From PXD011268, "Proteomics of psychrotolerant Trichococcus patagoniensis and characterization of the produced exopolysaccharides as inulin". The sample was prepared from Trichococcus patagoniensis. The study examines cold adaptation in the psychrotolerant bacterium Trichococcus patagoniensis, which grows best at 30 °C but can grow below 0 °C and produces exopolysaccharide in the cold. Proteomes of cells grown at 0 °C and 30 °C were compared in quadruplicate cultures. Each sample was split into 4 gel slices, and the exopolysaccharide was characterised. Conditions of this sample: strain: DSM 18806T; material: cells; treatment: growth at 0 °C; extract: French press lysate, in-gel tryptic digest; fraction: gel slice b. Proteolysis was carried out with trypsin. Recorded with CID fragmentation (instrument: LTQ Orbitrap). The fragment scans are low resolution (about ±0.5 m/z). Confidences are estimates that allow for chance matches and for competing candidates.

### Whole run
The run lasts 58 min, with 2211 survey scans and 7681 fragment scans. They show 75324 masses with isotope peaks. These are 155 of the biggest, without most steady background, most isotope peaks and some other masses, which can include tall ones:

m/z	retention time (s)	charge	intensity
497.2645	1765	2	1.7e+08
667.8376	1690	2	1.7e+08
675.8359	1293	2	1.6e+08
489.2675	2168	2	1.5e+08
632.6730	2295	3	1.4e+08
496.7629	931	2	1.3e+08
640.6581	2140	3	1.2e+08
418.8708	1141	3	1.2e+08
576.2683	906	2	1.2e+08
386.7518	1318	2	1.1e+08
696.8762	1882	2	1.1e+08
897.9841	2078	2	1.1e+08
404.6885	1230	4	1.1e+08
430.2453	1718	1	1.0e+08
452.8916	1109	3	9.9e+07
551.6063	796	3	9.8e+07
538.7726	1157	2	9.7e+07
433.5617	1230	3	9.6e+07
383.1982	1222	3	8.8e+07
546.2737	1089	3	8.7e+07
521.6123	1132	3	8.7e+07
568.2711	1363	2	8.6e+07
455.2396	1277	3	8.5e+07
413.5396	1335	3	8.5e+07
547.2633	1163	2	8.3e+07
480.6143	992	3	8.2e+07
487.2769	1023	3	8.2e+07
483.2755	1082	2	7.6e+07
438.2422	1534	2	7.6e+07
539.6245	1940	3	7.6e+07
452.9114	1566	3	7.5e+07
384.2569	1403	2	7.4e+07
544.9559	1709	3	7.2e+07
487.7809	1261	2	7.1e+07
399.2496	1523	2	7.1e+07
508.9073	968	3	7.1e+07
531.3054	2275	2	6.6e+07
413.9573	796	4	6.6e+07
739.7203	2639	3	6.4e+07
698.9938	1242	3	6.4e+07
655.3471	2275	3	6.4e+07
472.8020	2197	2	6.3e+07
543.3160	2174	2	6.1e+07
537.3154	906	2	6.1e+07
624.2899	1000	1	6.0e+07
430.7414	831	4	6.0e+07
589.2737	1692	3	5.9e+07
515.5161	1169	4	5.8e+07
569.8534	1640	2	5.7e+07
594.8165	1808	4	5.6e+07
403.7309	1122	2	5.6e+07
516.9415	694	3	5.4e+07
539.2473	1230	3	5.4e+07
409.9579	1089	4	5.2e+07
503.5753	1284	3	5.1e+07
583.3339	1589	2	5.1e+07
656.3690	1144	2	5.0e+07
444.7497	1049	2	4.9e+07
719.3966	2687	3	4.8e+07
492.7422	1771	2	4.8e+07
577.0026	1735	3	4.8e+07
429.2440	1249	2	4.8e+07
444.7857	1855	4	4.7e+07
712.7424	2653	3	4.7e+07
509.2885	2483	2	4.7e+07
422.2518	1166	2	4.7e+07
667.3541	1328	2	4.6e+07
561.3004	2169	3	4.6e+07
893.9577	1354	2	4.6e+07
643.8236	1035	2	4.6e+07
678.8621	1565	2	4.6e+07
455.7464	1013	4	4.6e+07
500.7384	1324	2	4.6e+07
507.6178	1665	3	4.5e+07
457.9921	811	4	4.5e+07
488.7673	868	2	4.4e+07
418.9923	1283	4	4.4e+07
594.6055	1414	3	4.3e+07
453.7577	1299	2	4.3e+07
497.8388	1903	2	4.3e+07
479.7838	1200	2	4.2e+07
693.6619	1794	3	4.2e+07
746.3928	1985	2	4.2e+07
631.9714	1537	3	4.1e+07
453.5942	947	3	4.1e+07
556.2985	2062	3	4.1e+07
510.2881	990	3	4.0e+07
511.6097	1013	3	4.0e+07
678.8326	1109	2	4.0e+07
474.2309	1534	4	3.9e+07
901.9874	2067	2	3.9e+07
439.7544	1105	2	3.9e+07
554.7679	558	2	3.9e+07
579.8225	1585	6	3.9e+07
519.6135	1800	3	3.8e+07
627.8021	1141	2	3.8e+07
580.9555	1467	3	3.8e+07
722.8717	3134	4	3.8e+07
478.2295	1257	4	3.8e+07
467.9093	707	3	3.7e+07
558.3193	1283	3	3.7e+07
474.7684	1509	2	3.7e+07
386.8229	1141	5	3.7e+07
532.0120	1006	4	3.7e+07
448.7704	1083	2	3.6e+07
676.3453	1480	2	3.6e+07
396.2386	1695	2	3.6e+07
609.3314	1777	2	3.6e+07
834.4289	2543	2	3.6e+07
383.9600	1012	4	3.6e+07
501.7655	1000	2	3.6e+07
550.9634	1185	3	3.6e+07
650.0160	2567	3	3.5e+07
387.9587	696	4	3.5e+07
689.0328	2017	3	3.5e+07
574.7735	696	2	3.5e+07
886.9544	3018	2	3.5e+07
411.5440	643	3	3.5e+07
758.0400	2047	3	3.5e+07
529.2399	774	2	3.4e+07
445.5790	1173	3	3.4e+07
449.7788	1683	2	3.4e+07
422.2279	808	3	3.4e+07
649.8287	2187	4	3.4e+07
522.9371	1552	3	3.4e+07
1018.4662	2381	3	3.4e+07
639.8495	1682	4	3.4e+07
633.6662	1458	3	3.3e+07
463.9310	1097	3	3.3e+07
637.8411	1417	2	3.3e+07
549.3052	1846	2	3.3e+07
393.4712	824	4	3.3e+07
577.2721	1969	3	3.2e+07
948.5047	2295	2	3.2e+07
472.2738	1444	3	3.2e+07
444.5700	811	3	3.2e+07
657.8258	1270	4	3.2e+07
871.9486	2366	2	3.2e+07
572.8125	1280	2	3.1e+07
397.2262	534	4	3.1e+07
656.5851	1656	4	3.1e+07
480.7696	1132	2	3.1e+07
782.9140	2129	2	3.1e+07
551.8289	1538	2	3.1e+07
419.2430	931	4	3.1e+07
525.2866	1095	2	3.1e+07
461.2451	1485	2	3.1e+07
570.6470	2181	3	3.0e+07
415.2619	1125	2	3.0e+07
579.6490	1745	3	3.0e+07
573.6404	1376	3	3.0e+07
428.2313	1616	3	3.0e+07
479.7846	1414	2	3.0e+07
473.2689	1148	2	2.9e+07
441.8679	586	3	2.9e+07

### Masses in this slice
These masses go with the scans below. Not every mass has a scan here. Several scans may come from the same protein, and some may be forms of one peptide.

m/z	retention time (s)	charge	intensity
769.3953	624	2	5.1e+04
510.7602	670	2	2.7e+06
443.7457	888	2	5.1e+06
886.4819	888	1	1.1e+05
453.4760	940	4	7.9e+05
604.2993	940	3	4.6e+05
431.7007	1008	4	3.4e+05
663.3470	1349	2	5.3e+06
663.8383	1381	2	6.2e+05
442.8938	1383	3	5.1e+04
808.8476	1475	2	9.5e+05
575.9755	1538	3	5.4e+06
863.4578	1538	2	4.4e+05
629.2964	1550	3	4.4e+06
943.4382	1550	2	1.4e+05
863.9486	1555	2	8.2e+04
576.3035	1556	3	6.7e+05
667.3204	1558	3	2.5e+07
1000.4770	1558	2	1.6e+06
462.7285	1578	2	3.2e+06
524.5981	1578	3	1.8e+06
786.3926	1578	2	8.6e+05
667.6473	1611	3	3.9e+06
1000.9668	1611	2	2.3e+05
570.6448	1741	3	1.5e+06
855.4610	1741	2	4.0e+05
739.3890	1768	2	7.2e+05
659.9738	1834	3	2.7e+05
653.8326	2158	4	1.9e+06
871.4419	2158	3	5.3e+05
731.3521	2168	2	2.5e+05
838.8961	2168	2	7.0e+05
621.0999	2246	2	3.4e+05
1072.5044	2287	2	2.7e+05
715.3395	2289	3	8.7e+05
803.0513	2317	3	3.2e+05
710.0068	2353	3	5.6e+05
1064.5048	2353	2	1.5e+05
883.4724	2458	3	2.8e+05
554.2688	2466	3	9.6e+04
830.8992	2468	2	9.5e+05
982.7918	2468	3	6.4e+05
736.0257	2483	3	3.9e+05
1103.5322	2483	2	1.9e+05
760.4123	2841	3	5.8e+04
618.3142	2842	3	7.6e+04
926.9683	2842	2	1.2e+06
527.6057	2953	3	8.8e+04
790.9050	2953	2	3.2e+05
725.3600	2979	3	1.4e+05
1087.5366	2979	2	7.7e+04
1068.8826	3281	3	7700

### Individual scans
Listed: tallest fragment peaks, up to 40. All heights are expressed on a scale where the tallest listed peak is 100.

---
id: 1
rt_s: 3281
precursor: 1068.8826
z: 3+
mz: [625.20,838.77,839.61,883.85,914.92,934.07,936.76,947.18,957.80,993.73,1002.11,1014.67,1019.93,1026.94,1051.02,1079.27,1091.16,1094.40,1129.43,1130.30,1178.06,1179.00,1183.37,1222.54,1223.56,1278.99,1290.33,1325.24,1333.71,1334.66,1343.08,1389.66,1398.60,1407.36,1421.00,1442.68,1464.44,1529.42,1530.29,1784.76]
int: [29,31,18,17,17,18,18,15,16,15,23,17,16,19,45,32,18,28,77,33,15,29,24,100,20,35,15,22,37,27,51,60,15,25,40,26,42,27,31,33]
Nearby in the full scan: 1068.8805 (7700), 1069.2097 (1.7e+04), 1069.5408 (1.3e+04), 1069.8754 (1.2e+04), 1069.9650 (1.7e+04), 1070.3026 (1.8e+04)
Annotation: 625.20 [y5], 1094.40 [y10], 1421.00 [y14], 936.76 [y18++], 993.73 [y19++ +N], 1051.02 [y20++ +L], 1079.27 [y21++ +G], 1129.43 [y22++ +T], 1179.00 [y23++ +V], 1222.54 [y24++ +S], 1278.99 [y25++ +I], 1343.08 [y26++ +Q], 1464.44 [y28++ +LE], 947.18 [b8], 1784.76 [b16], 1183.37 [b23++], 1290.33 [b25++ +TL], 1529.42 [b29++], 883.85 [b16-H2O++], 1325.24 [b26-H2O++], 1389.66 [b27-H2O++], 1398.60 [b27++ or y27-H2O++]
Ranking:
#1 YNLEQISVTGLNAETEPSAAALATLSEYVK + a sodium ion in place of a proton (+21.982 Da) (site open) (90%)

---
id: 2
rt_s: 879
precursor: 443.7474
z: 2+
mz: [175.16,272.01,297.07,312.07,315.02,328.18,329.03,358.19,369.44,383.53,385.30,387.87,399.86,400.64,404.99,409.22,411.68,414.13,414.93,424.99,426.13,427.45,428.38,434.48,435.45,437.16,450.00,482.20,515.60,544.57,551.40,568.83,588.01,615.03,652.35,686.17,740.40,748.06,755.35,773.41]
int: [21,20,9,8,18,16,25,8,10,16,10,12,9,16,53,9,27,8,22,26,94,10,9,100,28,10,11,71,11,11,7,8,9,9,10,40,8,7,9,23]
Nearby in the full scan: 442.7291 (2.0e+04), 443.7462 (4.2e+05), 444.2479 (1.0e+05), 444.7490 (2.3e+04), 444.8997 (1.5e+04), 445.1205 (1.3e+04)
Annotation: 175.16 [y1 +R], 272.01 [y2 +P], 385.30 [y3 +I], 482.20 [y4 +P], 686.17 [y6 +GM(ox)], 773.41 [y7 +S], 404.99 [b4], 615.03 [b6 +PI], 755.35 [y7-H2O], 434.48 [precursor-H2O++]
Ranking:
#1 LSGM(ox)PIPR (99%)

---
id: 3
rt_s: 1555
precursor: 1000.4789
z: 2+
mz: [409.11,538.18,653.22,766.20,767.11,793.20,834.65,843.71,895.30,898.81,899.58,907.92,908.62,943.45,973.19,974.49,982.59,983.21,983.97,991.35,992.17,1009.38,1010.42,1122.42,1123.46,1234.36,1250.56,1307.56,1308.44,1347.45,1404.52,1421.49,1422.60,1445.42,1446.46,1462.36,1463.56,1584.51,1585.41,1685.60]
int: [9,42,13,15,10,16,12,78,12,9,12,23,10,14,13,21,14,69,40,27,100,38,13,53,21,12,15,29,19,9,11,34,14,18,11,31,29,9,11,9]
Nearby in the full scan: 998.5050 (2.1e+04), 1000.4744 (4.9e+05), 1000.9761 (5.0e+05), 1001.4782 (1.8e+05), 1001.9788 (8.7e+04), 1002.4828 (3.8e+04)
Annotation: 409.11 [y3 +AYR], 538.18 [y4 +E], 653.22 [y5 +D], 766.20 [y6 +L], 895.30 [y7 +E], 1009.38 [y8 +N], 1122.42 [y9 +L], 1250.56 [y10 +K], 1307.56 [y11 +G], 1421.49 [y12 +N], 1685.60 [y14 +TY], 843.71 [y14++], 907.92 [y15++ +E], 943.45 [y16++ +A], 1234.36 [b11], 1347.45 [b12 +L], 1404.52 [y12-NH3], 898.81 [y15-H2O++], 992.17 [precursor-NH3++], 1010.42 [y8 iso1], 1123.46 [y9 iso1], 1308.44 [y11 iso1], 1422.60 [y12 iso1]
Ranking:
#1 NAETYNGKLNELDEAYR (99%)

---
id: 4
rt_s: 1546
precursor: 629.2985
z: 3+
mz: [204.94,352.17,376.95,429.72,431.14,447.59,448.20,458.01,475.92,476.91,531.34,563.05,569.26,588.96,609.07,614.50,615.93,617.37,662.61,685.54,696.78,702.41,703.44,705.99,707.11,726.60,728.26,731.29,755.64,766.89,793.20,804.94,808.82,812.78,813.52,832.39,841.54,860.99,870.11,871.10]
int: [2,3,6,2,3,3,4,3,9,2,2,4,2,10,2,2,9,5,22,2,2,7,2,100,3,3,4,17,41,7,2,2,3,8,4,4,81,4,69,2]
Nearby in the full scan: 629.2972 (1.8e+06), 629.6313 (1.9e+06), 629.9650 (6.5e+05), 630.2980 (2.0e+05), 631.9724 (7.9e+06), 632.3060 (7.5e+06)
Annotation: 352.17 [y6++], 588.96 [y10++], 662.61 [y11++ +F], 705.99 [y12++ +S], 755.64 [y13++ +V], 812.78 [y14++ +D], 841.54 [y15++ +G], 870.11 [y16++ +G], 204.94 [b2 +FG], 376.95 [b4 +GD], 475.92 [b5 +V], 563.05 [b6 +S], 458.01 [b5-H2O], 793.20 [b8-H2O], 476.91 [b5 iso1]
Ranking:
#1 FGGDVSFTQEDGDSRLR (99%)

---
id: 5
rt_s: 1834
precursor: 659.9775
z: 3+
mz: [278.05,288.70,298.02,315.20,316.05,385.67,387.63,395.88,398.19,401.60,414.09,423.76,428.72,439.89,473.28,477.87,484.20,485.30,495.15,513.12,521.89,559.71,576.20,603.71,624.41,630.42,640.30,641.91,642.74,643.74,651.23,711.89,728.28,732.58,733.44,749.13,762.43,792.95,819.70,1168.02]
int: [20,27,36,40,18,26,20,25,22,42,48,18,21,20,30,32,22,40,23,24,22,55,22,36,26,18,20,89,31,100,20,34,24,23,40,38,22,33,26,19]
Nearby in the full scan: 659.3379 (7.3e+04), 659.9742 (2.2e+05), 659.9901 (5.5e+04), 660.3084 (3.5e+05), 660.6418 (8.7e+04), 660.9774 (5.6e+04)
Annotation: -
Ranking: unknown

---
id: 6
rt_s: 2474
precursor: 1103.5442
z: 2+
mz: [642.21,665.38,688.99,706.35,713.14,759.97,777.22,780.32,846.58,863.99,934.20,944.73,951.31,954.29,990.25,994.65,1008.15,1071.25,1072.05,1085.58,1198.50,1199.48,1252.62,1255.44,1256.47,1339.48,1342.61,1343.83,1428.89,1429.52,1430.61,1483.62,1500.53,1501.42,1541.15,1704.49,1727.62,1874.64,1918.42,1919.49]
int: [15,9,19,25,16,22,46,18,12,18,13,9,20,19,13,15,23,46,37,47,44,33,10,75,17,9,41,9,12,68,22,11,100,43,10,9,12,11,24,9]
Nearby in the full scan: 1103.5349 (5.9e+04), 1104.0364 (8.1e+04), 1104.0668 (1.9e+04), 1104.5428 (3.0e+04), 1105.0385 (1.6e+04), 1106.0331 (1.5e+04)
Annotation: 665.38 [y5], 780.32 [y6 +D], 954.29 [y8 +SS], 1198.50 [y10 +PF], 1255.44 [y11 +G], 1342.61 [y12 +S], 1429.52 [y13 +S], 1500.53 [y14 +A], 1727.62 [y16 +NI], 1874.64 [y17 +M(ox)], 994.65 [y18++ +L], 777.22 [b7], 951.31 [b9 +SS], 1008.15 [b10 +G], 1252.62 [b12 +PF], 1339.48 [b13 +S], 1704.49 [b16 +SDY], 1483.62 [y14-NH3], 688.99 [b6-NH3], 934.20 [b9-NH3], 990.25 [b10-H2O], 706.35 [b6 or y13-H2O++], 1199.48 [y10 iso1], 1256.47 [y11 iso1], 1430.61 [y13 iso1], 1501.42 [y14 iso1]
Ranking:
#1 M(ox)ALM(ox)NIASSGPFSSDYTILR (99%)

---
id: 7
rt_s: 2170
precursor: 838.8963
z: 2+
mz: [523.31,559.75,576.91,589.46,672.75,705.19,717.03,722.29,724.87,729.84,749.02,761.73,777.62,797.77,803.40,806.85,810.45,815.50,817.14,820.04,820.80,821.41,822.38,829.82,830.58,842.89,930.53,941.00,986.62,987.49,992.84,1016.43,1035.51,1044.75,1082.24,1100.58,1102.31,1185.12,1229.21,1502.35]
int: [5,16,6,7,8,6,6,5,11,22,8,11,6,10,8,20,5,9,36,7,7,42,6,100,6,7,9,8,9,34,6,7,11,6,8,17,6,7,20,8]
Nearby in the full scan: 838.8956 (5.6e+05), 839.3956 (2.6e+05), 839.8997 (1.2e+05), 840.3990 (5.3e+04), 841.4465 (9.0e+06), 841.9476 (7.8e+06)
Annotation: 817.14 [y7], 930.53 [y8 +L], 987.49 [y9 +G], 1100.58 [y10 +L], 1229.21 [y11 +E], 672.75 [y12++ +D], 576.91 [b5], 1502.35 [b14], 829.82 [precursor-H2O++]
Ranking:
#1 QGM(ox)DELGLDLDEVAR (99%)

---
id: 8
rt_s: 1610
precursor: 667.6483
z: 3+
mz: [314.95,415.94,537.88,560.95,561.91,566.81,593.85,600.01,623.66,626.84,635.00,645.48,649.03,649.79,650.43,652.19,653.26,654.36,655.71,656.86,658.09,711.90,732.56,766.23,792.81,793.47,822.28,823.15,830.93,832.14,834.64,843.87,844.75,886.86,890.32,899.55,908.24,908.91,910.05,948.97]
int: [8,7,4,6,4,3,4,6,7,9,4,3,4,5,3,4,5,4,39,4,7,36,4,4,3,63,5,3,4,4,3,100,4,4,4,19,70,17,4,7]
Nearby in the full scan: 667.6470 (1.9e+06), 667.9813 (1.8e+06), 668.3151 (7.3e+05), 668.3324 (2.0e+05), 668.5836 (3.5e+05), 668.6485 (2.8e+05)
Relative to scan 3, this peptide measures about 0.98 Da heavier. The peaks in common include that scan's y5, y6, y14++ and y15++.
Annotation: 653.26 [y5], 766.23 [y6 +L], 711.90 [y12++], 793.47 [y13++ +Y], 843.87 [y14++ +T], 908.24 [y15++ +E], 314.95 [b3 +NAE], 415.94 [b4 +T], 899.55 [y15-H2O++]
Ranking:
#1 NAETYN(deam)GKLNELDEAYR (90%)
#2 NAETYNGKLN(deam)ELDEAYR (5%)
The site of the modification is ambiguous.

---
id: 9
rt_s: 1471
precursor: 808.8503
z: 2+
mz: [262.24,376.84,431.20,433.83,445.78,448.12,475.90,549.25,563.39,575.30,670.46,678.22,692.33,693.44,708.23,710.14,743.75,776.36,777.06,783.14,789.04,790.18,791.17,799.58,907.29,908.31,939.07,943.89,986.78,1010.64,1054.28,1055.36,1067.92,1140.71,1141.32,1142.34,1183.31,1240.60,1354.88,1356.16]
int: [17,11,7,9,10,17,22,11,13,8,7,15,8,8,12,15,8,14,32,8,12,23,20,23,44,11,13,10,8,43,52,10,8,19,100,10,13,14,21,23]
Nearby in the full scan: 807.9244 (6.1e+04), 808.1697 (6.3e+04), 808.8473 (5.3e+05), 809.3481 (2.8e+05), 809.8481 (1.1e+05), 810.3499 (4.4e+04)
Annotation: 433.83 [y4], 549.25 [y5 +D], 678.22 [y6 +E], 907.29 [y8 +TQ], 1054.28 [y9 +F], 1141.32 [y10 +S], 475.90 [b5], 710.14 [b7 +SF], 939.07 [b9 +TQ], 1183.31 [b11 +ED], 448.12 [a5], 783.14 [a8], 262.24 [y2 or b3], 376.84 [y3 or b4], 1240.60 [y11 or b12], 799.58 [precursor-H2O++], 908.31 [y8 iso1], 1055.36 [y9 iso1], 1142.34 [y10 iso1]
Ranking:
#1 FGGDVSFTQEDGDSR (99%)

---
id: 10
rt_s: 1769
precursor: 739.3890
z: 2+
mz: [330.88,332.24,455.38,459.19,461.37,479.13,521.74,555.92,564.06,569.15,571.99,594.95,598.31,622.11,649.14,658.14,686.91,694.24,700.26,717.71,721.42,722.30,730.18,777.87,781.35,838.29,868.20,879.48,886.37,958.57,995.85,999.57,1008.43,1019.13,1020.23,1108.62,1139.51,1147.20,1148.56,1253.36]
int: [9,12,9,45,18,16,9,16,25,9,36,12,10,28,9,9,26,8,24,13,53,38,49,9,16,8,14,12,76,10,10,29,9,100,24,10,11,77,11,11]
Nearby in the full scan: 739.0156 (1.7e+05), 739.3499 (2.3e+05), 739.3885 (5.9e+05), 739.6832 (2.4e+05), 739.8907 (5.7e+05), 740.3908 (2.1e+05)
Annotation: 330.88 [y3 +PQS], 459.19 [y4 +K], 571.99 [y5 +I], 700.26 [y6 +K], 886.37 [y7 +W], 999.57 [y8 +I], 622.11 [y10++ +DE], 479.13 [b4], 1019.13 [b8], 1147.20 [b9 +K], 686.91 [b11++ +PQ], 564.06 [a5], 730.18 [precursor-H2O++], 1020.23 [b8 iso1]
Ranking:
#1 YADEIWKIKPQS (99%)

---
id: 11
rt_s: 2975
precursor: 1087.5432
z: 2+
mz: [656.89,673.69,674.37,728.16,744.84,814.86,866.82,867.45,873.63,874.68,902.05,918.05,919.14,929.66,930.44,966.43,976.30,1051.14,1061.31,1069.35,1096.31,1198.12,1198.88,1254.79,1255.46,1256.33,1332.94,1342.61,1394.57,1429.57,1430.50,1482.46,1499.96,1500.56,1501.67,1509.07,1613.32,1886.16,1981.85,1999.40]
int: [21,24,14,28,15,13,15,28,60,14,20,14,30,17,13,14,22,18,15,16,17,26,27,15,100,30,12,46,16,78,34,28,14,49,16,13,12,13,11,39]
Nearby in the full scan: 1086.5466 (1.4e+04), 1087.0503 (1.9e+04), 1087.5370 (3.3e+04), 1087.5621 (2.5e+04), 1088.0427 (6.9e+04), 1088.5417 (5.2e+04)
Compared with scan 6, this peptide measures about 32.00 Da lighter. Recurring here: that scan's y11, y12, y13 and y14. Shifted by that mass: that scan's b9 to 919.14, b10 to 976.30.
Annotation: 867.45 [y7], 1255.46 [y11], 1342.61 [y12 +S], 1429.57 [y13 +S], 1500.56 [y14 +A], 674.37 [b6], 919.14 [b9 +ASS], 976.30 [b10 +G], 1394.57 [b14], 1482.46 [y14-H2O], 728.16 [b7-NH3], 1981.85 [b19-H2O], 1256.33 [y11 iso1], 1430.50 [y13 iso1], 1501.67 [y14 iso1]
Ranking:
#1 MALMNIASSGPFSSDYTILR (90%)

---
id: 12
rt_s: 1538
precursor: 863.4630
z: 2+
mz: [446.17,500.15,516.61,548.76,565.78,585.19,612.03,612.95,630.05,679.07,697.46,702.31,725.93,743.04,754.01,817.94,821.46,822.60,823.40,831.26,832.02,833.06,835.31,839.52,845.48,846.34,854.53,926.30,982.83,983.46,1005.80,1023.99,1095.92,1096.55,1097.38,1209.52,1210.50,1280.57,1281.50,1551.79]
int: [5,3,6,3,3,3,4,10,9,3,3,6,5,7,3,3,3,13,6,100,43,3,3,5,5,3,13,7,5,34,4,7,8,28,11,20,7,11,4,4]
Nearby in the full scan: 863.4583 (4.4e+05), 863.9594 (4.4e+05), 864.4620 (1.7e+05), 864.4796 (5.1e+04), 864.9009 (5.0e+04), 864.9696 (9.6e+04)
Annotation: 702.31 [y7], 839.52 [y8 +H], 926.30 [y9 +S], 983.46 [y10 +G], 1096.55 [y11 +I], 548.76 [y11++], 1209.52 [y12 +I], 1280.57 [y13 +A], 697.46 [y14++ +L], 446.17 [b4], 630.05 [b6 +AI], 1551.79 [b16], 821.46 [y8-H2O], 500.15 [b5-NH3], 612.03 [b6-H2O], 612.95 [b6-NH3], 854.53 [precursor-H2O++], 1097.38 [y11 iso1], 1281.50 [y13 iso1]
Ranking:
#1 M(ox)ANLAIIGSHSVNGVAR (99%)

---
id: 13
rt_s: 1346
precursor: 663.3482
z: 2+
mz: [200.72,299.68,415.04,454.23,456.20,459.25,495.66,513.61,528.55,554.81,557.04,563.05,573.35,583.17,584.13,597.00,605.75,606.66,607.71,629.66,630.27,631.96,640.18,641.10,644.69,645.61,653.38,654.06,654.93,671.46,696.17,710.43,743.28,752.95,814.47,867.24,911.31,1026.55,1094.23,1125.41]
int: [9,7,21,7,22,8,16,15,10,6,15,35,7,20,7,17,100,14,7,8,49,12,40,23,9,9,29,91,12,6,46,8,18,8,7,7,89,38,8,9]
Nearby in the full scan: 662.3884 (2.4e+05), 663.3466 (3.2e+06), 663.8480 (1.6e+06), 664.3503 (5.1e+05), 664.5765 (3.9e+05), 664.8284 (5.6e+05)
Annotation: 459.25 [y5], 573.35 [y6 +N], 630.27 [y7 +G], 743.28 [y8 +L], 814.47 [y9 +A], 911.31 [y10 +P], 456.20 [y10++], 1026.55 [y11 +D], 513.61 [y11++], 1125.41 [y12 +V], 563.05 [y12++], 200.72 [b2 +AE], 415.04 [b4 +VD], 583.17 [b6 +PA], 696.17 [b7 +L], 867.24 [b9 +GN], 1094.23 [b12 +GGL], 654.06 [precursor-H2O++], 584.13 [b6 iso1]
Ranking:
#1 AEVDPALGNGGLGR (99%)

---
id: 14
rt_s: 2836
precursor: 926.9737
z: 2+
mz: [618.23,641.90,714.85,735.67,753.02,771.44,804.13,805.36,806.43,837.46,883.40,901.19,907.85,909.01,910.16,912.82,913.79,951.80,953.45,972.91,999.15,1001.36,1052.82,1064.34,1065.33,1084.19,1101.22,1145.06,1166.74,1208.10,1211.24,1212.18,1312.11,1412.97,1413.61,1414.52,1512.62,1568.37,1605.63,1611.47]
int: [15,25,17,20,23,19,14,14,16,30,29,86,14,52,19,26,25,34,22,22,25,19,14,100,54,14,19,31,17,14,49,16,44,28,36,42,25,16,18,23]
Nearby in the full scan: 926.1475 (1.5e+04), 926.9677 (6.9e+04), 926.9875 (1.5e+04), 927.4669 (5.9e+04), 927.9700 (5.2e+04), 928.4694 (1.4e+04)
Annotation: 804.13 [y6], 901.19 [y7 +P], 1064.34 [y8 +Y], 1211.24 [y9 +F], 1312.11 [y10 +T], 1413.61 [y11 +T], 1512.62 [y12 +V], 1611.47 [y13 +V], 806.43 [y13++], 641.90 [b6], 1605.63 [b13], 1065.33 [y8 iso1], 1212.18 [y9 iso1]
Ranking:
#1 LQVVTTFYPMYDFTK (99%)

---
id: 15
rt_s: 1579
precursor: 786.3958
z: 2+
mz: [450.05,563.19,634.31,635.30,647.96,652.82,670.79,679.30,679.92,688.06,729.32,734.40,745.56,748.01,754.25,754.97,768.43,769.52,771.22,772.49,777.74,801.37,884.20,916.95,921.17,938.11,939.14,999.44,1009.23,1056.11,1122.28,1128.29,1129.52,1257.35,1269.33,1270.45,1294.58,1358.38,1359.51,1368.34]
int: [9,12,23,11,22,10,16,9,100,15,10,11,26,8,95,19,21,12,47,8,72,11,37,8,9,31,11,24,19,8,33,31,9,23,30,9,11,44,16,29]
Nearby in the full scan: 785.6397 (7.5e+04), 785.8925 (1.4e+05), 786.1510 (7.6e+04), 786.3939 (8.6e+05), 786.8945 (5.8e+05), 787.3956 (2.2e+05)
Annotation: 450.05 [y4], 563.19 [y5 +L], 771.22 [y7 +HA], 884.20 [y8 +I], 999.44 [y9 +D], 1128.29 [y10 +E], 1257.35 [y11 +E], 1358.38 [y12 +T], 679.92 [y12++], 729.32 [y13++ +V], 688.06 [b6], 938.11 [b8 +IH], 1009.23 [b9 +A], 1122.28 [b10 +L], 1269.33 [b11 +M(ox)], 1368.34 [b12 +V], 670.79 [y12-H2O++], 921.17 [b8-NH3], 939.14 [b8 iso1], 1270.45 [b11 iso1], 1359.51 [y12 iso1]
Ranking:
#1 NVTEEDIHALM(ox)VGK (99%)

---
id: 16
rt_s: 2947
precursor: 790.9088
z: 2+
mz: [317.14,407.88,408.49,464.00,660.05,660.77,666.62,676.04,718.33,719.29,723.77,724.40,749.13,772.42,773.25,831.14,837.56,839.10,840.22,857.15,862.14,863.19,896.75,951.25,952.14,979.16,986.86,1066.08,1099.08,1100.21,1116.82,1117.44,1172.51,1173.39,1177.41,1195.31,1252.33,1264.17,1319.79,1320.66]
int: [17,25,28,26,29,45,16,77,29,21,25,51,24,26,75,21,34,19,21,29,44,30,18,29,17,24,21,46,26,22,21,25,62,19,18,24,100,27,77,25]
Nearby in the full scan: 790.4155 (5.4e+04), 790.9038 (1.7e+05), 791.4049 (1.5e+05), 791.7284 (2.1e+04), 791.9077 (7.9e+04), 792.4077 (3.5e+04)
Annotation: 317.14 [y3 +GLK], 464.00 [y4 +F], 724.40 [y6 +FI], 837.56 [y7 +I], 951.25 [y8 +N], 1195.31 [y10 +ED], 1252.33 [y11 +G], 676.04 [y12++ +V], 857.15 [b8], 1117.44 [b10 +FI], 1264.17 [b11 +F], 1177.41 [y10-H2O], 839.10 [b8-H2O], 840.22 [b8-NH3], 952.14 [y8 iso1]
Ranking:
#1 DNVGEDNIFIFGLK (99%)

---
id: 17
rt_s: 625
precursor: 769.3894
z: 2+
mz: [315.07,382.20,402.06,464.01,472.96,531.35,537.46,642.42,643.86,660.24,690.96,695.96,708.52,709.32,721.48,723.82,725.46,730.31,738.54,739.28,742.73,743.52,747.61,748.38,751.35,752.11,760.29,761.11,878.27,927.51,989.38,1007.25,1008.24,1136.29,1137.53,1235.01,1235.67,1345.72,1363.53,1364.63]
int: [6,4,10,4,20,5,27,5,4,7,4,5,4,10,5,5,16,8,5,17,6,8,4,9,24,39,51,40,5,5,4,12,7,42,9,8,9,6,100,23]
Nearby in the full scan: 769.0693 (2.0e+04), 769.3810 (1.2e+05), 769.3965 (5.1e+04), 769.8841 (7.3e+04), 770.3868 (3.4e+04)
Annotation: 402.06 [y3 +VKR], 531.35 [y4 +E], 660.24 [y5 +E], 472.96 [y7++ +QR], 537.46 [y8++ +E], 695.96 [y11++ +STE], 878.27 [b7], 1007.25 [b8 +E], 1136.29 [b9 +E], 1235.67 [b10 +V], 1363.53 [b11 +K], 927.51 [y7-NH3], 989.38 [b8-H2O], 760.29 [precursor-H2O++], 1008.24 [b8 iso1], 1364.63 [b11 iso1]
Ranking:
#1 FSTEEQREEVKR (99%)

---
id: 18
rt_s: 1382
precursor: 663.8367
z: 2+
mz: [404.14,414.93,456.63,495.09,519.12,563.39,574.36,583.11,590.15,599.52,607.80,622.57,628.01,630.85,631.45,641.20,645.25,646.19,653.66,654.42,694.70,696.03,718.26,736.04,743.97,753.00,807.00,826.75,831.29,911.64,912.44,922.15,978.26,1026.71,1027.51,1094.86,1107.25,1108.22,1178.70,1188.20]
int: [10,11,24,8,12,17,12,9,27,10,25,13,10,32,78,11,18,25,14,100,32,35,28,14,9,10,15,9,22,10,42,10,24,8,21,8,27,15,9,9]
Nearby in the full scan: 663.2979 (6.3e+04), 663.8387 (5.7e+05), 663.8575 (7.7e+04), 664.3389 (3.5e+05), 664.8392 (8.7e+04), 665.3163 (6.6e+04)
Compared with scan 13, this peptide measures about 0.98 Da heavier. Shared peaks include scan 13's b4, b6 and y10++.
Annotation: 574.36 [y6], 631.45 [y7 +G], 912.44 [y10 +PAL], 456.63 [y10++], 1027.51 [y11 +D], 414.93 [b4], 583.11 [b6 +PA], 654.42 [precursor-H2O++]
Ranking:
#1 AEVDPALGN(deam)GGLGR (85%)

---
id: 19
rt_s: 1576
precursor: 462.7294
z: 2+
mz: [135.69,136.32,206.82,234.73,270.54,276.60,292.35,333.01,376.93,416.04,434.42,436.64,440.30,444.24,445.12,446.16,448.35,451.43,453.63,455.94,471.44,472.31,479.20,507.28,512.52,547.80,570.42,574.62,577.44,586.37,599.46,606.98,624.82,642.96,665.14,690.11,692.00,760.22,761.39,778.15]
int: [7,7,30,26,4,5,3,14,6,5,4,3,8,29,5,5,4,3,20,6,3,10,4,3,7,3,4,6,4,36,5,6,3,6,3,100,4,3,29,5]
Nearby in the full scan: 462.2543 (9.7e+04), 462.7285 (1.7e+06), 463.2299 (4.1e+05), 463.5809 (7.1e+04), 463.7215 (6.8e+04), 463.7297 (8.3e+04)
Against scan 10, this peptide measures about 553.32 Da lighter. The peaks in common include that scan's b4. Shifted by that mass: scan 10's y7 to 333.01 (y2 here), y8 to 446.16 (y3 here).
Annotation: 333.01 [y2 +WK], 446.16 [y3 +I], 690.11 [y5 +DE], 761.39 [y6 +A], 234.73 [b2 +YA], 479.20 [b4 +DE], 778.15 [b6 +IW], 760.22 [b6-H2O], 206.82 [a2], 453.63 [precursor-H2O++]
Ranking:
#1 YADEIWK (98%)

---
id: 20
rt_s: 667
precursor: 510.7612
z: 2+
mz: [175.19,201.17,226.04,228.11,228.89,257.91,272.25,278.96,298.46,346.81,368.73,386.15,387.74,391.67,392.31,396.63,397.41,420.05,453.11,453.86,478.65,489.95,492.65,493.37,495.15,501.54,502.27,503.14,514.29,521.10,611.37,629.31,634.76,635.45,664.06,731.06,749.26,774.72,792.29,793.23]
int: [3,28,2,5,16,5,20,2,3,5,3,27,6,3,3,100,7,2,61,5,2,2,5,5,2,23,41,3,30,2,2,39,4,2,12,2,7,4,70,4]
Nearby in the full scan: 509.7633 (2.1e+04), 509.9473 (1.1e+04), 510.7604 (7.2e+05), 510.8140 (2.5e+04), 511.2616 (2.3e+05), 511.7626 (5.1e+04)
Annotation: 175.19 [y1 +R], 272.25 [y2 +P], 386.15 [y3 +N], 514.29 [y4 +K], 629.31 [y5 +D], 792.29 [y6 +Y], 396.63 [y6++], 453.11 [y7++ +I], 228.89 [b2 +DI], 749.26 [b6], 201.17 [a2], 501.54 [precursor-H2O++], 793.23 [y6 iso1]
Ranking:
#1 DIYDKNPR (99%)

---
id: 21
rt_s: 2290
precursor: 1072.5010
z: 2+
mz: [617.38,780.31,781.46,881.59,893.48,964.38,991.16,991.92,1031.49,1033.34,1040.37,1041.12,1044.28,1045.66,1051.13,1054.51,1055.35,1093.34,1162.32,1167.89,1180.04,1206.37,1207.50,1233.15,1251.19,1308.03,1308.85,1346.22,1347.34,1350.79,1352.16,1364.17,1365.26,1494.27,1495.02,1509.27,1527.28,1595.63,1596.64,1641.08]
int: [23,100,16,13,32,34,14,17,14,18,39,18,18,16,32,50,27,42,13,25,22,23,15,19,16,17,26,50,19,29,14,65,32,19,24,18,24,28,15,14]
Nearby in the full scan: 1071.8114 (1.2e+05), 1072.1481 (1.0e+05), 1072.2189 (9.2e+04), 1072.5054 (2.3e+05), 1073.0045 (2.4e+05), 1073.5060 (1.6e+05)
Annotation: 617.38 [y5], 780.31 [y6 +Y], 893.48 [y7 +I], 964.38 [y8 +A], 1093.34 [y9 +E], 1206.37 [y10 +I], 1595.63 [y15], 1051.13 [b11], 1251.19 [b13 +EA], 1364.17 [b14 +I], 1527.28 [b15 +Y], 1033.34 [b11-H2O], 1162.32 [b12-H2O], 781.46 [y6 iso1], 1207.50 [y10 iso1], 1365.26 [b14 iso1], 1596.64 [y15 iso1]
Ranking:
#1 M(ox)QDSATGSGSIEAIYNTINR (90%)

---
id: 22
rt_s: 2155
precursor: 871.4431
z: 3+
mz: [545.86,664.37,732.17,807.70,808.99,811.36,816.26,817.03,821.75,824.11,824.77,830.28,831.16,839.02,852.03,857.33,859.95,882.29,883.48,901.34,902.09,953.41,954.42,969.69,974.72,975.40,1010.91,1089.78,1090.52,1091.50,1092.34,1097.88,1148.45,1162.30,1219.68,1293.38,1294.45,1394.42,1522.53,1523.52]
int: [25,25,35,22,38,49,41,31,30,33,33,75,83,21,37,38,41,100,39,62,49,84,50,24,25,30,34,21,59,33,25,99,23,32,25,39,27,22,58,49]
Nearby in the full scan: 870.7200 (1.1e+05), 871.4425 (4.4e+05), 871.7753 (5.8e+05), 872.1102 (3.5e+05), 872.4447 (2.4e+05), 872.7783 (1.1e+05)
Annotation: 664.37 [y6], 811.36 [y7 +F], 882.29 [y8 +A], 953.41 [y9 +A], 1090.52 [y10 +H], 545.86 [y10++], 1097.88 [y20++], 732.17 [y20+++], 1162.30 [y21++ +E], 824.11 [y22+++ +F], 1293.38 [b12], 1394.42 [b13 +T], 1522.53 [b14 +Q], 830.28 [b15++ +H], 901.34 [b17++ +AA], 975.40 [b18++ +F], 1010.91 [b19++ +A], 1148.45 [b21++ +YL], 1219.68 [b23++ +AA], 883.48 [y8 iso1], 954.42 [y9 iso1], 1091.50 [y10 iso1], 1294.45 [b12 iso1], 1523.52 [b14 iso1]
Ranking:
#1 AAFEGAENRTFVTQHAAFAYLAAR (99%)

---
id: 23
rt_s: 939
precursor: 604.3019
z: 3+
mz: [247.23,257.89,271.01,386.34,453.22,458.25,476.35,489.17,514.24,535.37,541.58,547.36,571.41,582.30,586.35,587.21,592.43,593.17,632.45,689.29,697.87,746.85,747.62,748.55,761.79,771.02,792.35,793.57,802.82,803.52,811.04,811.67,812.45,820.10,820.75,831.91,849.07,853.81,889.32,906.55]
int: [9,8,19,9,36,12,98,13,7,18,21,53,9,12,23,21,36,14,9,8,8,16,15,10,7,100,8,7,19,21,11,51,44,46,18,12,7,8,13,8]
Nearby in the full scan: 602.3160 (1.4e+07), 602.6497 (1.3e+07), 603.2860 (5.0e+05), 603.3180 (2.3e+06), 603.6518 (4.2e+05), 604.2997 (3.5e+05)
Against scan 20, the neutral mass is about 790.38 Da heavier. The peaks in common include that scan's y3, y6 and y7++.
Annotation: 386.34 [y3 +NPR], 257.89 [y4++ +K], 792.35 [y6 +YD], 453.22 [y7++ +I], 632.45 [y10++ +SRD], 689.29 [y11++ +N], 771.02 [y12++ +Y], 820.10 [y13++ +V], 547.36 [y13+++], 849.07 [y14++ +G], 271.01 [b3 +NGV], 906.55 [b8], 476.35 [b12+++]
Ranking:
#1 NGVYNSRDIYDKNPR (99%)

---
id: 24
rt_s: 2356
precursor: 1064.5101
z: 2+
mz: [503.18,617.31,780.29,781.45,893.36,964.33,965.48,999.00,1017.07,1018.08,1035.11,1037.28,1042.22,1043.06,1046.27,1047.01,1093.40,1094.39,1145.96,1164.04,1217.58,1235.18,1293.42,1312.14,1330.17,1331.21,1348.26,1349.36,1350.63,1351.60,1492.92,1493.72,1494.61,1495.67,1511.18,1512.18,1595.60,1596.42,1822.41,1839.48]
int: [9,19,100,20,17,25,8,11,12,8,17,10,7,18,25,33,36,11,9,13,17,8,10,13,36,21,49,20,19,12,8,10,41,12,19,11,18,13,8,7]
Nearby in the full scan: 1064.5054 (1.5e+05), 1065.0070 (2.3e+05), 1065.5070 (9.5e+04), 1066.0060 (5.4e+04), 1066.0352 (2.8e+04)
Against scan 21, this peptide measures about 15.98 Da lighter. The peaks in common include that scan's y5, y6, y7, y8, y9 and y15. Moved by the same mass: that scan's b11 to 1035.11, b13 to 1235.18, b14 to 1348.26.
Annotation: 503.18 [y4], 617.31 [y5 +N], 780.29 [y6 +Y], 893.36 [y7 +I], 964.33 [y8 +A], 1093.40 [y9 +E], 1293.42 [y11 +SI], 1350.63 [y12 +G], 1494.61 [y14 +GS], 1595.60 [y15 +T], 999.00 [y19++], 1035.11 [b11], 1235.18 [b13 +EA], 1348.26 [b14 +I], 1839.48 [b18], 1017.07 [b11-H2O], 781.45 [y6 iso1], 965.48 [y8 iso1], 1018.08 [b11-H2O iso1], 1094.39 [y9 iso1], 1349.36 [b14 iso1], 1351.60 [y12 iso1], 1495.67 [y14 iso1], 1596.42 [y15 iso1]
Ranking:
#1 MQDSATGSGSIEAIYNTINR (99%)

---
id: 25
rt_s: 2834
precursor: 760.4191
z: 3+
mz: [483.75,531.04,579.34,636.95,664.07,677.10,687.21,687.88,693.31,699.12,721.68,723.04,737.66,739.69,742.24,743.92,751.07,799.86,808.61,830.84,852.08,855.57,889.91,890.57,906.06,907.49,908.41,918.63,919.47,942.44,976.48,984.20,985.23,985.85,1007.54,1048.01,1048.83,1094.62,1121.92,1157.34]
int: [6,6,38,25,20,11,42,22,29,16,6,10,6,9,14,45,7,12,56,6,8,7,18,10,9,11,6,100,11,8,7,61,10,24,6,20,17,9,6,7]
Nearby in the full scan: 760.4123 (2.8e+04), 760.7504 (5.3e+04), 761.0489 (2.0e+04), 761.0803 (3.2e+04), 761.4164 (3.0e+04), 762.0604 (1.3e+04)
Annotation: 531.04 [y9++], 579.34 [y10++ +P], 687.21 [y12++ +TD], 743.92 [y13++ +I], 808.61 [y14++ +E], 889.91 [y15++ +Y], 918.63 [y16++ +G], 984.20 [y17++ +M], 1048.01 [y18++ +Q], 699.12 [y18+++], 723.04 [y19+++ +A], 664.07 [b6], 1007.54 [b9 +EIT], 830.84 [b15++], 636.95 [y11++ or b12-H2O++]
Ranking:
#1 IAQMGYEITDPAEIKILFAR (99%)

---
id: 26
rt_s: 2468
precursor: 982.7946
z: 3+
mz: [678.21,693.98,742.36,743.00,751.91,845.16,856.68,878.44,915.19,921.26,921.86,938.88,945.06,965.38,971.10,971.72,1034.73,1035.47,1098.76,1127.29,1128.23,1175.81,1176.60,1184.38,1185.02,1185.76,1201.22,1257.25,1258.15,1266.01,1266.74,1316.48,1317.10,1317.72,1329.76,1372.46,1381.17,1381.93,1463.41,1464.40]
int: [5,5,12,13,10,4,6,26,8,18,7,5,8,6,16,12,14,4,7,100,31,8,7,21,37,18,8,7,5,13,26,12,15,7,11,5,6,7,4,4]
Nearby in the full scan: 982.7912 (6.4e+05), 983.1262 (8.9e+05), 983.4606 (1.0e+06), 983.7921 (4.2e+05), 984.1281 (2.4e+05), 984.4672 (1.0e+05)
Relative to scan 8, this peptide measures about 945.44 Da heavier. Shifted by that mass, divided by the ion's charge: scan 8's y12++ to 1185.02 (y21++ here), y13++ to 1266.01 (y22++ here), y15++ to 1381.17 (y24++ here).
Annotation: 742.36 [y13++], 856.68 [y15++ +LD], 1034.73 [y18++ +LNE], 1098.76 [y19++ +K], 1127.29 [y20++ +G], 751.91 [y20+++], 1185.02 [y21++ +N(deam)], 1266.01 [y22++ +Y], 1317.10 [y23++ +T], 878.44 [y23+++], 1381.17 [y24++ +E], 945.06 [y25+++ +A], 1201.22 [b21++], 1329.76 [b24++ +GAE], 921.26 [y16++ or y24+++]
Ranking:
#1 NAETYN(deam)GKLNELDEAYRAAFEGAENR (50%)
#2 NAETYNGKLNELDEAYRAAFEGAEN(deam)R (20%)
#3 NAETYNGKLN(deam)ELDEAYRAAFEGAENR (15%)
The site of the modification is ambiguous.

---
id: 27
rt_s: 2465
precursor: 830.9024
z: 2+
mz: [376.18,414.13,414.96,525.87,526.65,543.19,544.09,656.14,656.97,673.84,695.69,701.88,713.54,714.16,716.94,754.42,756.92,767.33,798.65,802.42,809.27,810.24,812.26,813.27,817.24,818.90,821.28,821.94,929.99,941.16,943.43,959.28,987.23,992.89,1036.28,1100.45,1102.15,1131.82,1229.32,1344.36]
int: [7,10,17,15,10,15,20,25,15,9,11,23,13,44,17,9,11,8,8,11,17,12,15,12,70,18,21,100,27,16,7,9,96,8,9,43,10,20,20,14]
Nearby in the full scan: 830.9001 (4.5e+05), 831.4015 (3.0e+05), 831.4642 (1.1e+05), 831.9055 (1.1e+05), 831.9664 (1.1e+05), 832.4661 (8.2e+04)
Against scan 7, the neutral mass is about 15.99 Da lighter. The peaks in common include that scan's y7, y9, y10 and y11.
Annotation: 817.24 [y7], 987.23 [y9 +GL], 1100.45 [y10 +L], 1229.32 [y11 +E], 1344.36 [y12 +D], 673.84 [b6], 959.28 [b9 +GLD], 414.96 [b4-NH3], 544.09 [b5-NH3], 656.14 [b6-H2O], 714.16 [b7-NH3], 941.16 [b9-H2O], 821.94 [precursor-H2O++]
Ranking:
#1 QGMDELGLDLDEVAR (99%)

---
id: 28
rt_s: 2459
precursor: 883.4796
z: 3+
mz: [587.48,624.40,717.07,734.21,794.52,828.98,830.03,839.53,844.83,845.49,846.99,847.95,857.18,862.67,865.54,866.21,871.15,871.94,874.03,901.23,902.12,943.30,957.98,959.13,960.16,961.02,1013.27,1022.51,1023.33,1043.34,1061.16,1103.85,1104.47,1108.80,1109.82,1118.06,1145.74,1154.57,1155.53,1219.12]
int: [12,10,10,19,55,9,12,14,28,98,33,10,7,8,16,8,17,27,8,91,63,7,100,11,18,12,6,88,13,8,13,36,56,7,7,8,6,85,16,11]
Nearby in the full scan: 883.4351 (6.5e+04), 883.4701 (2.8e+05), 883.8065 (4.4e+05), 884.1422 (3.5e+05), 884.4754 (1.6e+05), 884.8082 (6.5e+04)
Annotation: 794.52 [y15++], 844.83 [y16++ +T], 901.23 [y17++ +I], 957.98 [y18++ +I], 1022.51 [y19++ +E], 1104.47 [y20++ +Y], 1154.57 [y21++ +T], 1219.12 [y22++ +E], 734.21 [b6], 846.99 [b7 +I], 960.16 [b8 +I], 1061.16 [b9 +T], 1118.06 [b20++], 1013.27 [y19-H2O++], 717.07 [b6-NH3], 828.98 [b7-H2O], 830.03 [b7-NH3], 943.30 [b8-NH3], 1043.34 [b9-H2O], 1108.80 [b20-H2O++], 847.95 [b7 iso1]
Ranking:
#1 NPETYEIITPQLVGVEHNSLPLGK (90%)

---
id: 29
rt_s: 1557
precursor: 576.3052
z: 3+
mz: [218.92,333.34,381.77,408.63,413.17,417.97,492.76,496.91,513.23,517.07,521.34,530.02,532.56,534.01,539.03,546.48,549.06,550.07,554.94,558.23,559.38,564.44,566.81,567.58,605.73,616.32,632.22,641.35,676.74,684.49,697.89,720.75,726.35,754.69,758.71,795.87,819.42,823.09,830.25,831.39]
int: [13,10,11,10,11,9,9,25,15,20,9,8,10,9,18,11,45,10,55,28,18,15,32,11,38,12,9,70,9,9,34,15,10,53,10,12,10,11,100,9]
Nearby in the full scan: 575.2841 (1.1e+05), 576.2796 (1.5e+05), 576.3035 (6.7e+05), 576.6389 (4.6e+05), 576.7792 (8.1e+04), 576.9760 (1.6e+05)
Annotation: 616.32 [y6], 492.76 [y10++], 549.06 [y11++ +I], 641.35 [y13++ +AI], 697.89 [y14++ +L], 754.69 [y15++ +N], 218.92 [b2 +M(ox)A], 726.35 [b7-NH3], 517.07 [y5 or b5], 605.73 [y12++ or b12++]
Ranking:
#1 M(ox)ANLAIIGSHSVN(deam)GVAR (90%)

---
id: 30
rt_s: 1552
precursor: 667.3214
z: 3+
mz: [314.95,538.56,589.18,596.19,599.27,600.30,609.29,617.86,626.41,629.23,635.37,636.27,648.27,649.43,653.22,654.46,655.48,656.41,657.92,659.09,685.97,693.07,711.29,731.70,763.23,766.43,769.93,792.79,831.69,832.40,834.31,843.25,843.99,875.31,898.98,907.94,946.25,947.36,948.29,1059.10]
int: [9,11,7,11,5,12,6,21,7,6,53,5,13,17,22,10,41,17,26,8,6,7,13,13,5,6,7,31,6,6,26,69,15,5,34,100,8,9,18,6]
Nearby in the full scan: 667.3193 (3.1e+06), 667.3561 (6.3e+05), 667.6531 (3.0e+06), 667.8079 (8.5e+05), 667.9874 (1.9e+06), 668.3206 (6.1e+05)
Same neutral mass as scan 3, at another charge and at about the same time. Recurring here: scan 3's y5, y6, y14++ and y15++.
Annotation: 653.22 [y5], 766.43 [y6 +L], 711.29 [y12++], 792.79 [y13++ +Y], 843.25 [y14++ +T], 907.94 [y15++ +E], 314.95 [b3 +NAE], 693.07 [b6 +TYN], 617.86 [b11++], 731.70 [b13++ +LD], 831.69 [b15++ +EA], 834.31 [y14-H2O++], 898.98 [y15-H2O++]
Ranking:
#1 NAETYNGKLNELDEAYR (99%)

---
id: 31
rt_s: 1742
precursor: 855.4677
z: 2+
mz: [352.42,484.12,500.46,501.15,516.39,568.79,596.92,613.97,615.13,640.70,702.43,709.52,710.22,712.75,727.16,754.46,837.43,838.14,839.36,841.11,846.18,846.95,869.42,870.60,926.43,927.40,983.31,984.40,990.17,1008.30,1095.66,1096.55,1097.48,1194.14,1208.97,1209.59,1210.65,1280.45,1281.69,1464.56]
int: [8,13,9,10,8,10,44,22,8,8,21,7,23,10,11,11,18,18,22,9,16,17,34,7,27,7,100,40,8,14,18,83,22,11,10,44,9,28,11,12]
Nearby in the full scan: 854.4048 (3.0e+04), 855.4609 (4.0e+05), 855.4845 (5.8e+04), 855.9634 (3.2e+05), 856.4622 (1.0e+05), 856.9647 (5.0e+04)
Compared with scan 12, the neutral mass is about 15.99 Da lighter. Recurring here: scan 12's y7, y8, y9, y10, y11, y12 and y13. Shifted by that mass: that scan's b6 to 613.97.
Annotation: 702.43 [y7], 839.36 [y8 +H], 926.43 [y9 +S], 983.31 [y10 +G], 1096.55 [y11 +I], 1209.59 [y12 +I], 1280.45 [y13 +A], 640.70 [y13++], 754.46 [y15++ +NL], 501.15 [b5], 613.97 [b6 +I], 727.16 [b7 +I], 1008.30 [b10 +GSH], 1464.56 [b15], 484.12 [b5-NH3], 709.52 [b7-H2O], 710.22 [b7-NH3], 846.18 [precursor-H2O++], 927.40 [y9 iso1], 984.40 [y10 iso1], 1097.48 [y11 iso1], 1210.65 [y12 iso1]
Ranking:
#1 MANLAIIGSHSVNGVAR (99%)

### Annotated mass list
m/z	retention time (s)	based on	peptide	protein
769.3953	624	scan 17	FSTEEQREEVKR	Alpha-1,4 glucan phosphorylase (A0A2T5IN29)
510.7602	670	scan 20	DIYDKNPR	Alpha-1,4 glucan phosphorylase (A0A2T5IN29)
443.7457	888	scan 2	LSGM(ox)PIPR	leuA
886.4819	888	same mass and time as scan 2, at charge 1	LSGM(ox)PIPR	leuA
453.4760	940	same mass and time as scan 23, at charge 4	NGVYNSRDIYDKNPR	Alpha-1,4 glucan phosphorylase (A0A2T5IN29)
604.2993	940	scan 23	NGVYNSRDIYDKNPR	Alpha-1,4 glucan phosphorylase (A0A2T5IN29)
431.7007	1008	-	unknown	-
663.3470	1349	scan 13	AEVDPALGNGGLGR	Alpha-1,4 glucan phosphorylase (A0A2T5IN29)
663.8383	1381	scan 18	AEVDPALGN(deam)GGLGR	Alpha-1,4 glucan phosphorylase (A0A2T5IN29)
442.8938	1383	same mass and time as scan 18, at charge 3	AEVDPALGN(deam)GGLGR	Alpha-1,4 glucan phosphorylase (A0A2T5IN29)
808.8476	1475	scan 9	FGGDVSFTQEDGDSR	Alpha-1,4 glucan phosphorylase (A0A2T5IN29)
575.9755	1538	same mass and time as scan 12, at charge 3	M(ox)ANLAIIGSHSVNGVAR	Alpha-1,4 glucan phosphorylase (A0A2T5IN29)
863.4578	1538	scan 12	M(ox)ANLAIIGSHSVNGVAR	Alpha-1,4 glucan phosphorylase (A0A2T5IN29)
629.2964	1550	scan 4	FGGDVSFTQEDGDSRLR	Alpha-1,4 glucan phosphorylase (A0A2T5IN29)
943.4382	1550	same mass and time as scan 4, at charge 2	FGGDVSFTQEDGDSRLR	Alpha-1,4 glucan phosphorylase (A0A2T5IN29)
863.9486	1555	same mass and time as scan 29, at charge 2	M(ox)ANLAIIGSHSVN(deam)GVAR	Alpha-1,4 glucan phosphorylase (A0A2T5IN29)
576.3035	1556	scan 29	M(ox)ANLAIIGSHSVN(deam)GVAR	Alpha-1,4 glucan phosphorylase (A0A2T5IN29)
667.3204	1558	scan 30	NAETYNGKLNELDEAYR	Zinc transport system substrate-binding protein (A0A2T5IMP8)
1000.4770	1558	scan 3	NAETYNGKLNELDEAYR	Zinc transport system substrate-binding protein (A0A2T5IMP8)
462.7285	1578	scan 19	YADEIWK	Alpha-1,4 glucan phosphorylase (A0A2T5IN29)
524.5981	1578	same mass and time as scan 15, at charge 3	NVTEEDIHALM(ox)VGK	leuA
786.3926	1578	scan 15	NVTEEDIHALM(ox)VGK	leuA
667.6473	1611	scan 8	NAETYN(deam)GKLNELDEAYR (site uncertain)	Zinc transport system substrate-binding protein (A0A2T5IMP8)
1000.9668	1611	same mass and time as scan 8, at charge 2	NAETYN(deam)GKLNELDEAYR (site uncertain)	Zinc transport system substrate-binding protein (A0A2T5IMP8)
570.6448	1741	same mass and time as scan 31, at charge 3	MANLAIIGSHSVNGVAR	Alpha-1,4 glucan phosphorylase (A0A2T5IN29)
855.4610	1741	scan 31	MANLAIIGSHSVNGVAR	Alpha-1,4 glucan phosphorylase (A0A2T5IN29)
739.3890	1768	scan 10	YADEIWKIKPQS	Alpha-1,4 glucan phosphorylase (A0A2T5IN29)
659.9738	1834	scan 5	unknown	-
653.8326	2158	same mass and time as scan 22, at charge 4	AAFEGAENRTFVTQHAAFAYLAAR	Zinc transport system substrate-binding protein (A0A2T5IMP8)
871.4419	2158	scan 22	AAFEGAENRTFVTQHAAFAYLAAR	Zinc transport system substrate-binding protein (A0A2T5IMP8)
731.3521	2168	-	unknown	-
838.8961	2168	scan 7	QGM(ox)DELGLDLDEVAR	Alpha-1,4 glucan phosphorylase (A0A2T5IN29)
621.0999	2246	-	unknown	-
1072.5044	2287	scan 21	M(ox)QDSATGSGSIEAIYNTINR	leuA
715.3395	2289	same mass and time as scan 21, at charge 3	M(ox)QDSATGSGSIEAIYNTINR	leuA
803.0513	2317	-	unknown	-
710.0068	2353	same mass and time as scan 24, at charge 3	MQDSATGSGSIEAIYNTINR	leuA
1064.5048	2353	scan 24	MQDSATGSGSIEAIYNTINR	leuA
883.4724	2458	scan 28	NPETYEIITPQLVGVEHNSLPLGK	leuA
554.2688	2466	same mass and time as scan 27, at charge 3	QGMDELGLDLDEVAR	Alpha-1,4 glucan phosphorylase (A0A2T5IN29)
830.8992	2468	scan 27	QGMDELGLDLDEVAR	Alpha-1,4 glucan phosphorylase (A0A2T5IN29)
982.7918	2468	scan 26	NAETYN(deam)GKLNELDEAYRAAFEGAENR (site uncertain)	Zinc transport system substrate-binding protein (A0A2T5IMP8)
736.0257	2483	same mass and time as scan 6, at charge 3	M(ox)ALM(ox)NIASSGPFSSDYTILR	Alpha-1,4 glucan phosphorylase (A0A2T5IN29)
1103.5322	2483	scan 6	M(ox)ALM(ox)NIASSGPFSSDYTILR	Alpha-1,4 glucan phosphorylase (A0A2T5IN29)
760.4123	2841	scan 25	IAQMGYEITDPAEIKILFAR	leuA
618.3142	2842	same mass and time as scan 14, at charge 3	LQVVTTFYPMYDFTK	Zinc transport system substrate-binding protein (A0A2T5IMP8)
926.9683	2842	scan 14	LQVVTTFYPMYDFTK	Zinc transport system substrate-binding protein (A0A2T5IMP8)
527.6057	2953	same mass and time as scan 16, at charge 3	DNVGEDNIFIFGLK	Alpha-1,4 glucan phosphorylase (A0A2T5IN29)
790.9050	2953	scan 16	DNVGEDNIFIFGLK	Alpha-1,4 glucan phosphorylase (A0A2T5IN29)
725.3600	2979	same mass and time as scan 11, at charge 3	MALMNIASSGPFSSDYTILR	Alpha-1,4 glucan phosphorylase (A0A2T5IN29)
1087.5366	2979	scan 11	MALMNIASSGPFSSDYTILR	Alpha-1,4 glucan phosphorylase (A0A2T5IN29)
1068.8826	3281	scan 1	YNLEQISVTGLNAETEPSAAALATLSEYVK plus a sodium ion in place of a proton (+21.982 Da), site not determined	Zinc transport system substrate-binding protein (A0A2T5IMP8)

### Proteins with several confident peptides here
- Scans 1, 3, 8, 14, 22, 26 and 30: 5 peptides of Zinc transport system substrate-binding protein (C8U37_1051, A0A2T5IMP8). These scans cover residues 38-52 and 187-257 of its 322 residues.
- Scans 2, 15, 21, 24, 25 and 28: 5 peptides of 2-isopropylmalate synthase (leuA, A0A2T5IAV5). These scans cover residues 278-285, 309-332, 343-362, 372-385 and 424-443 of its 518 residues.
- Scans 4, 6, 7, 9, 10, 11, 12, 13, 16, 17, 18, 19, 20, 23, 27, 29 and 31: 12 peptides of Alpha-1,4 glucan phosphorylase (C8U37_105122, A0A2T5IN29). These scans cover residues 91-119, 183-199, 243-254, 408-424, 668-681, 691-705 and 768-799 of its 799 residues.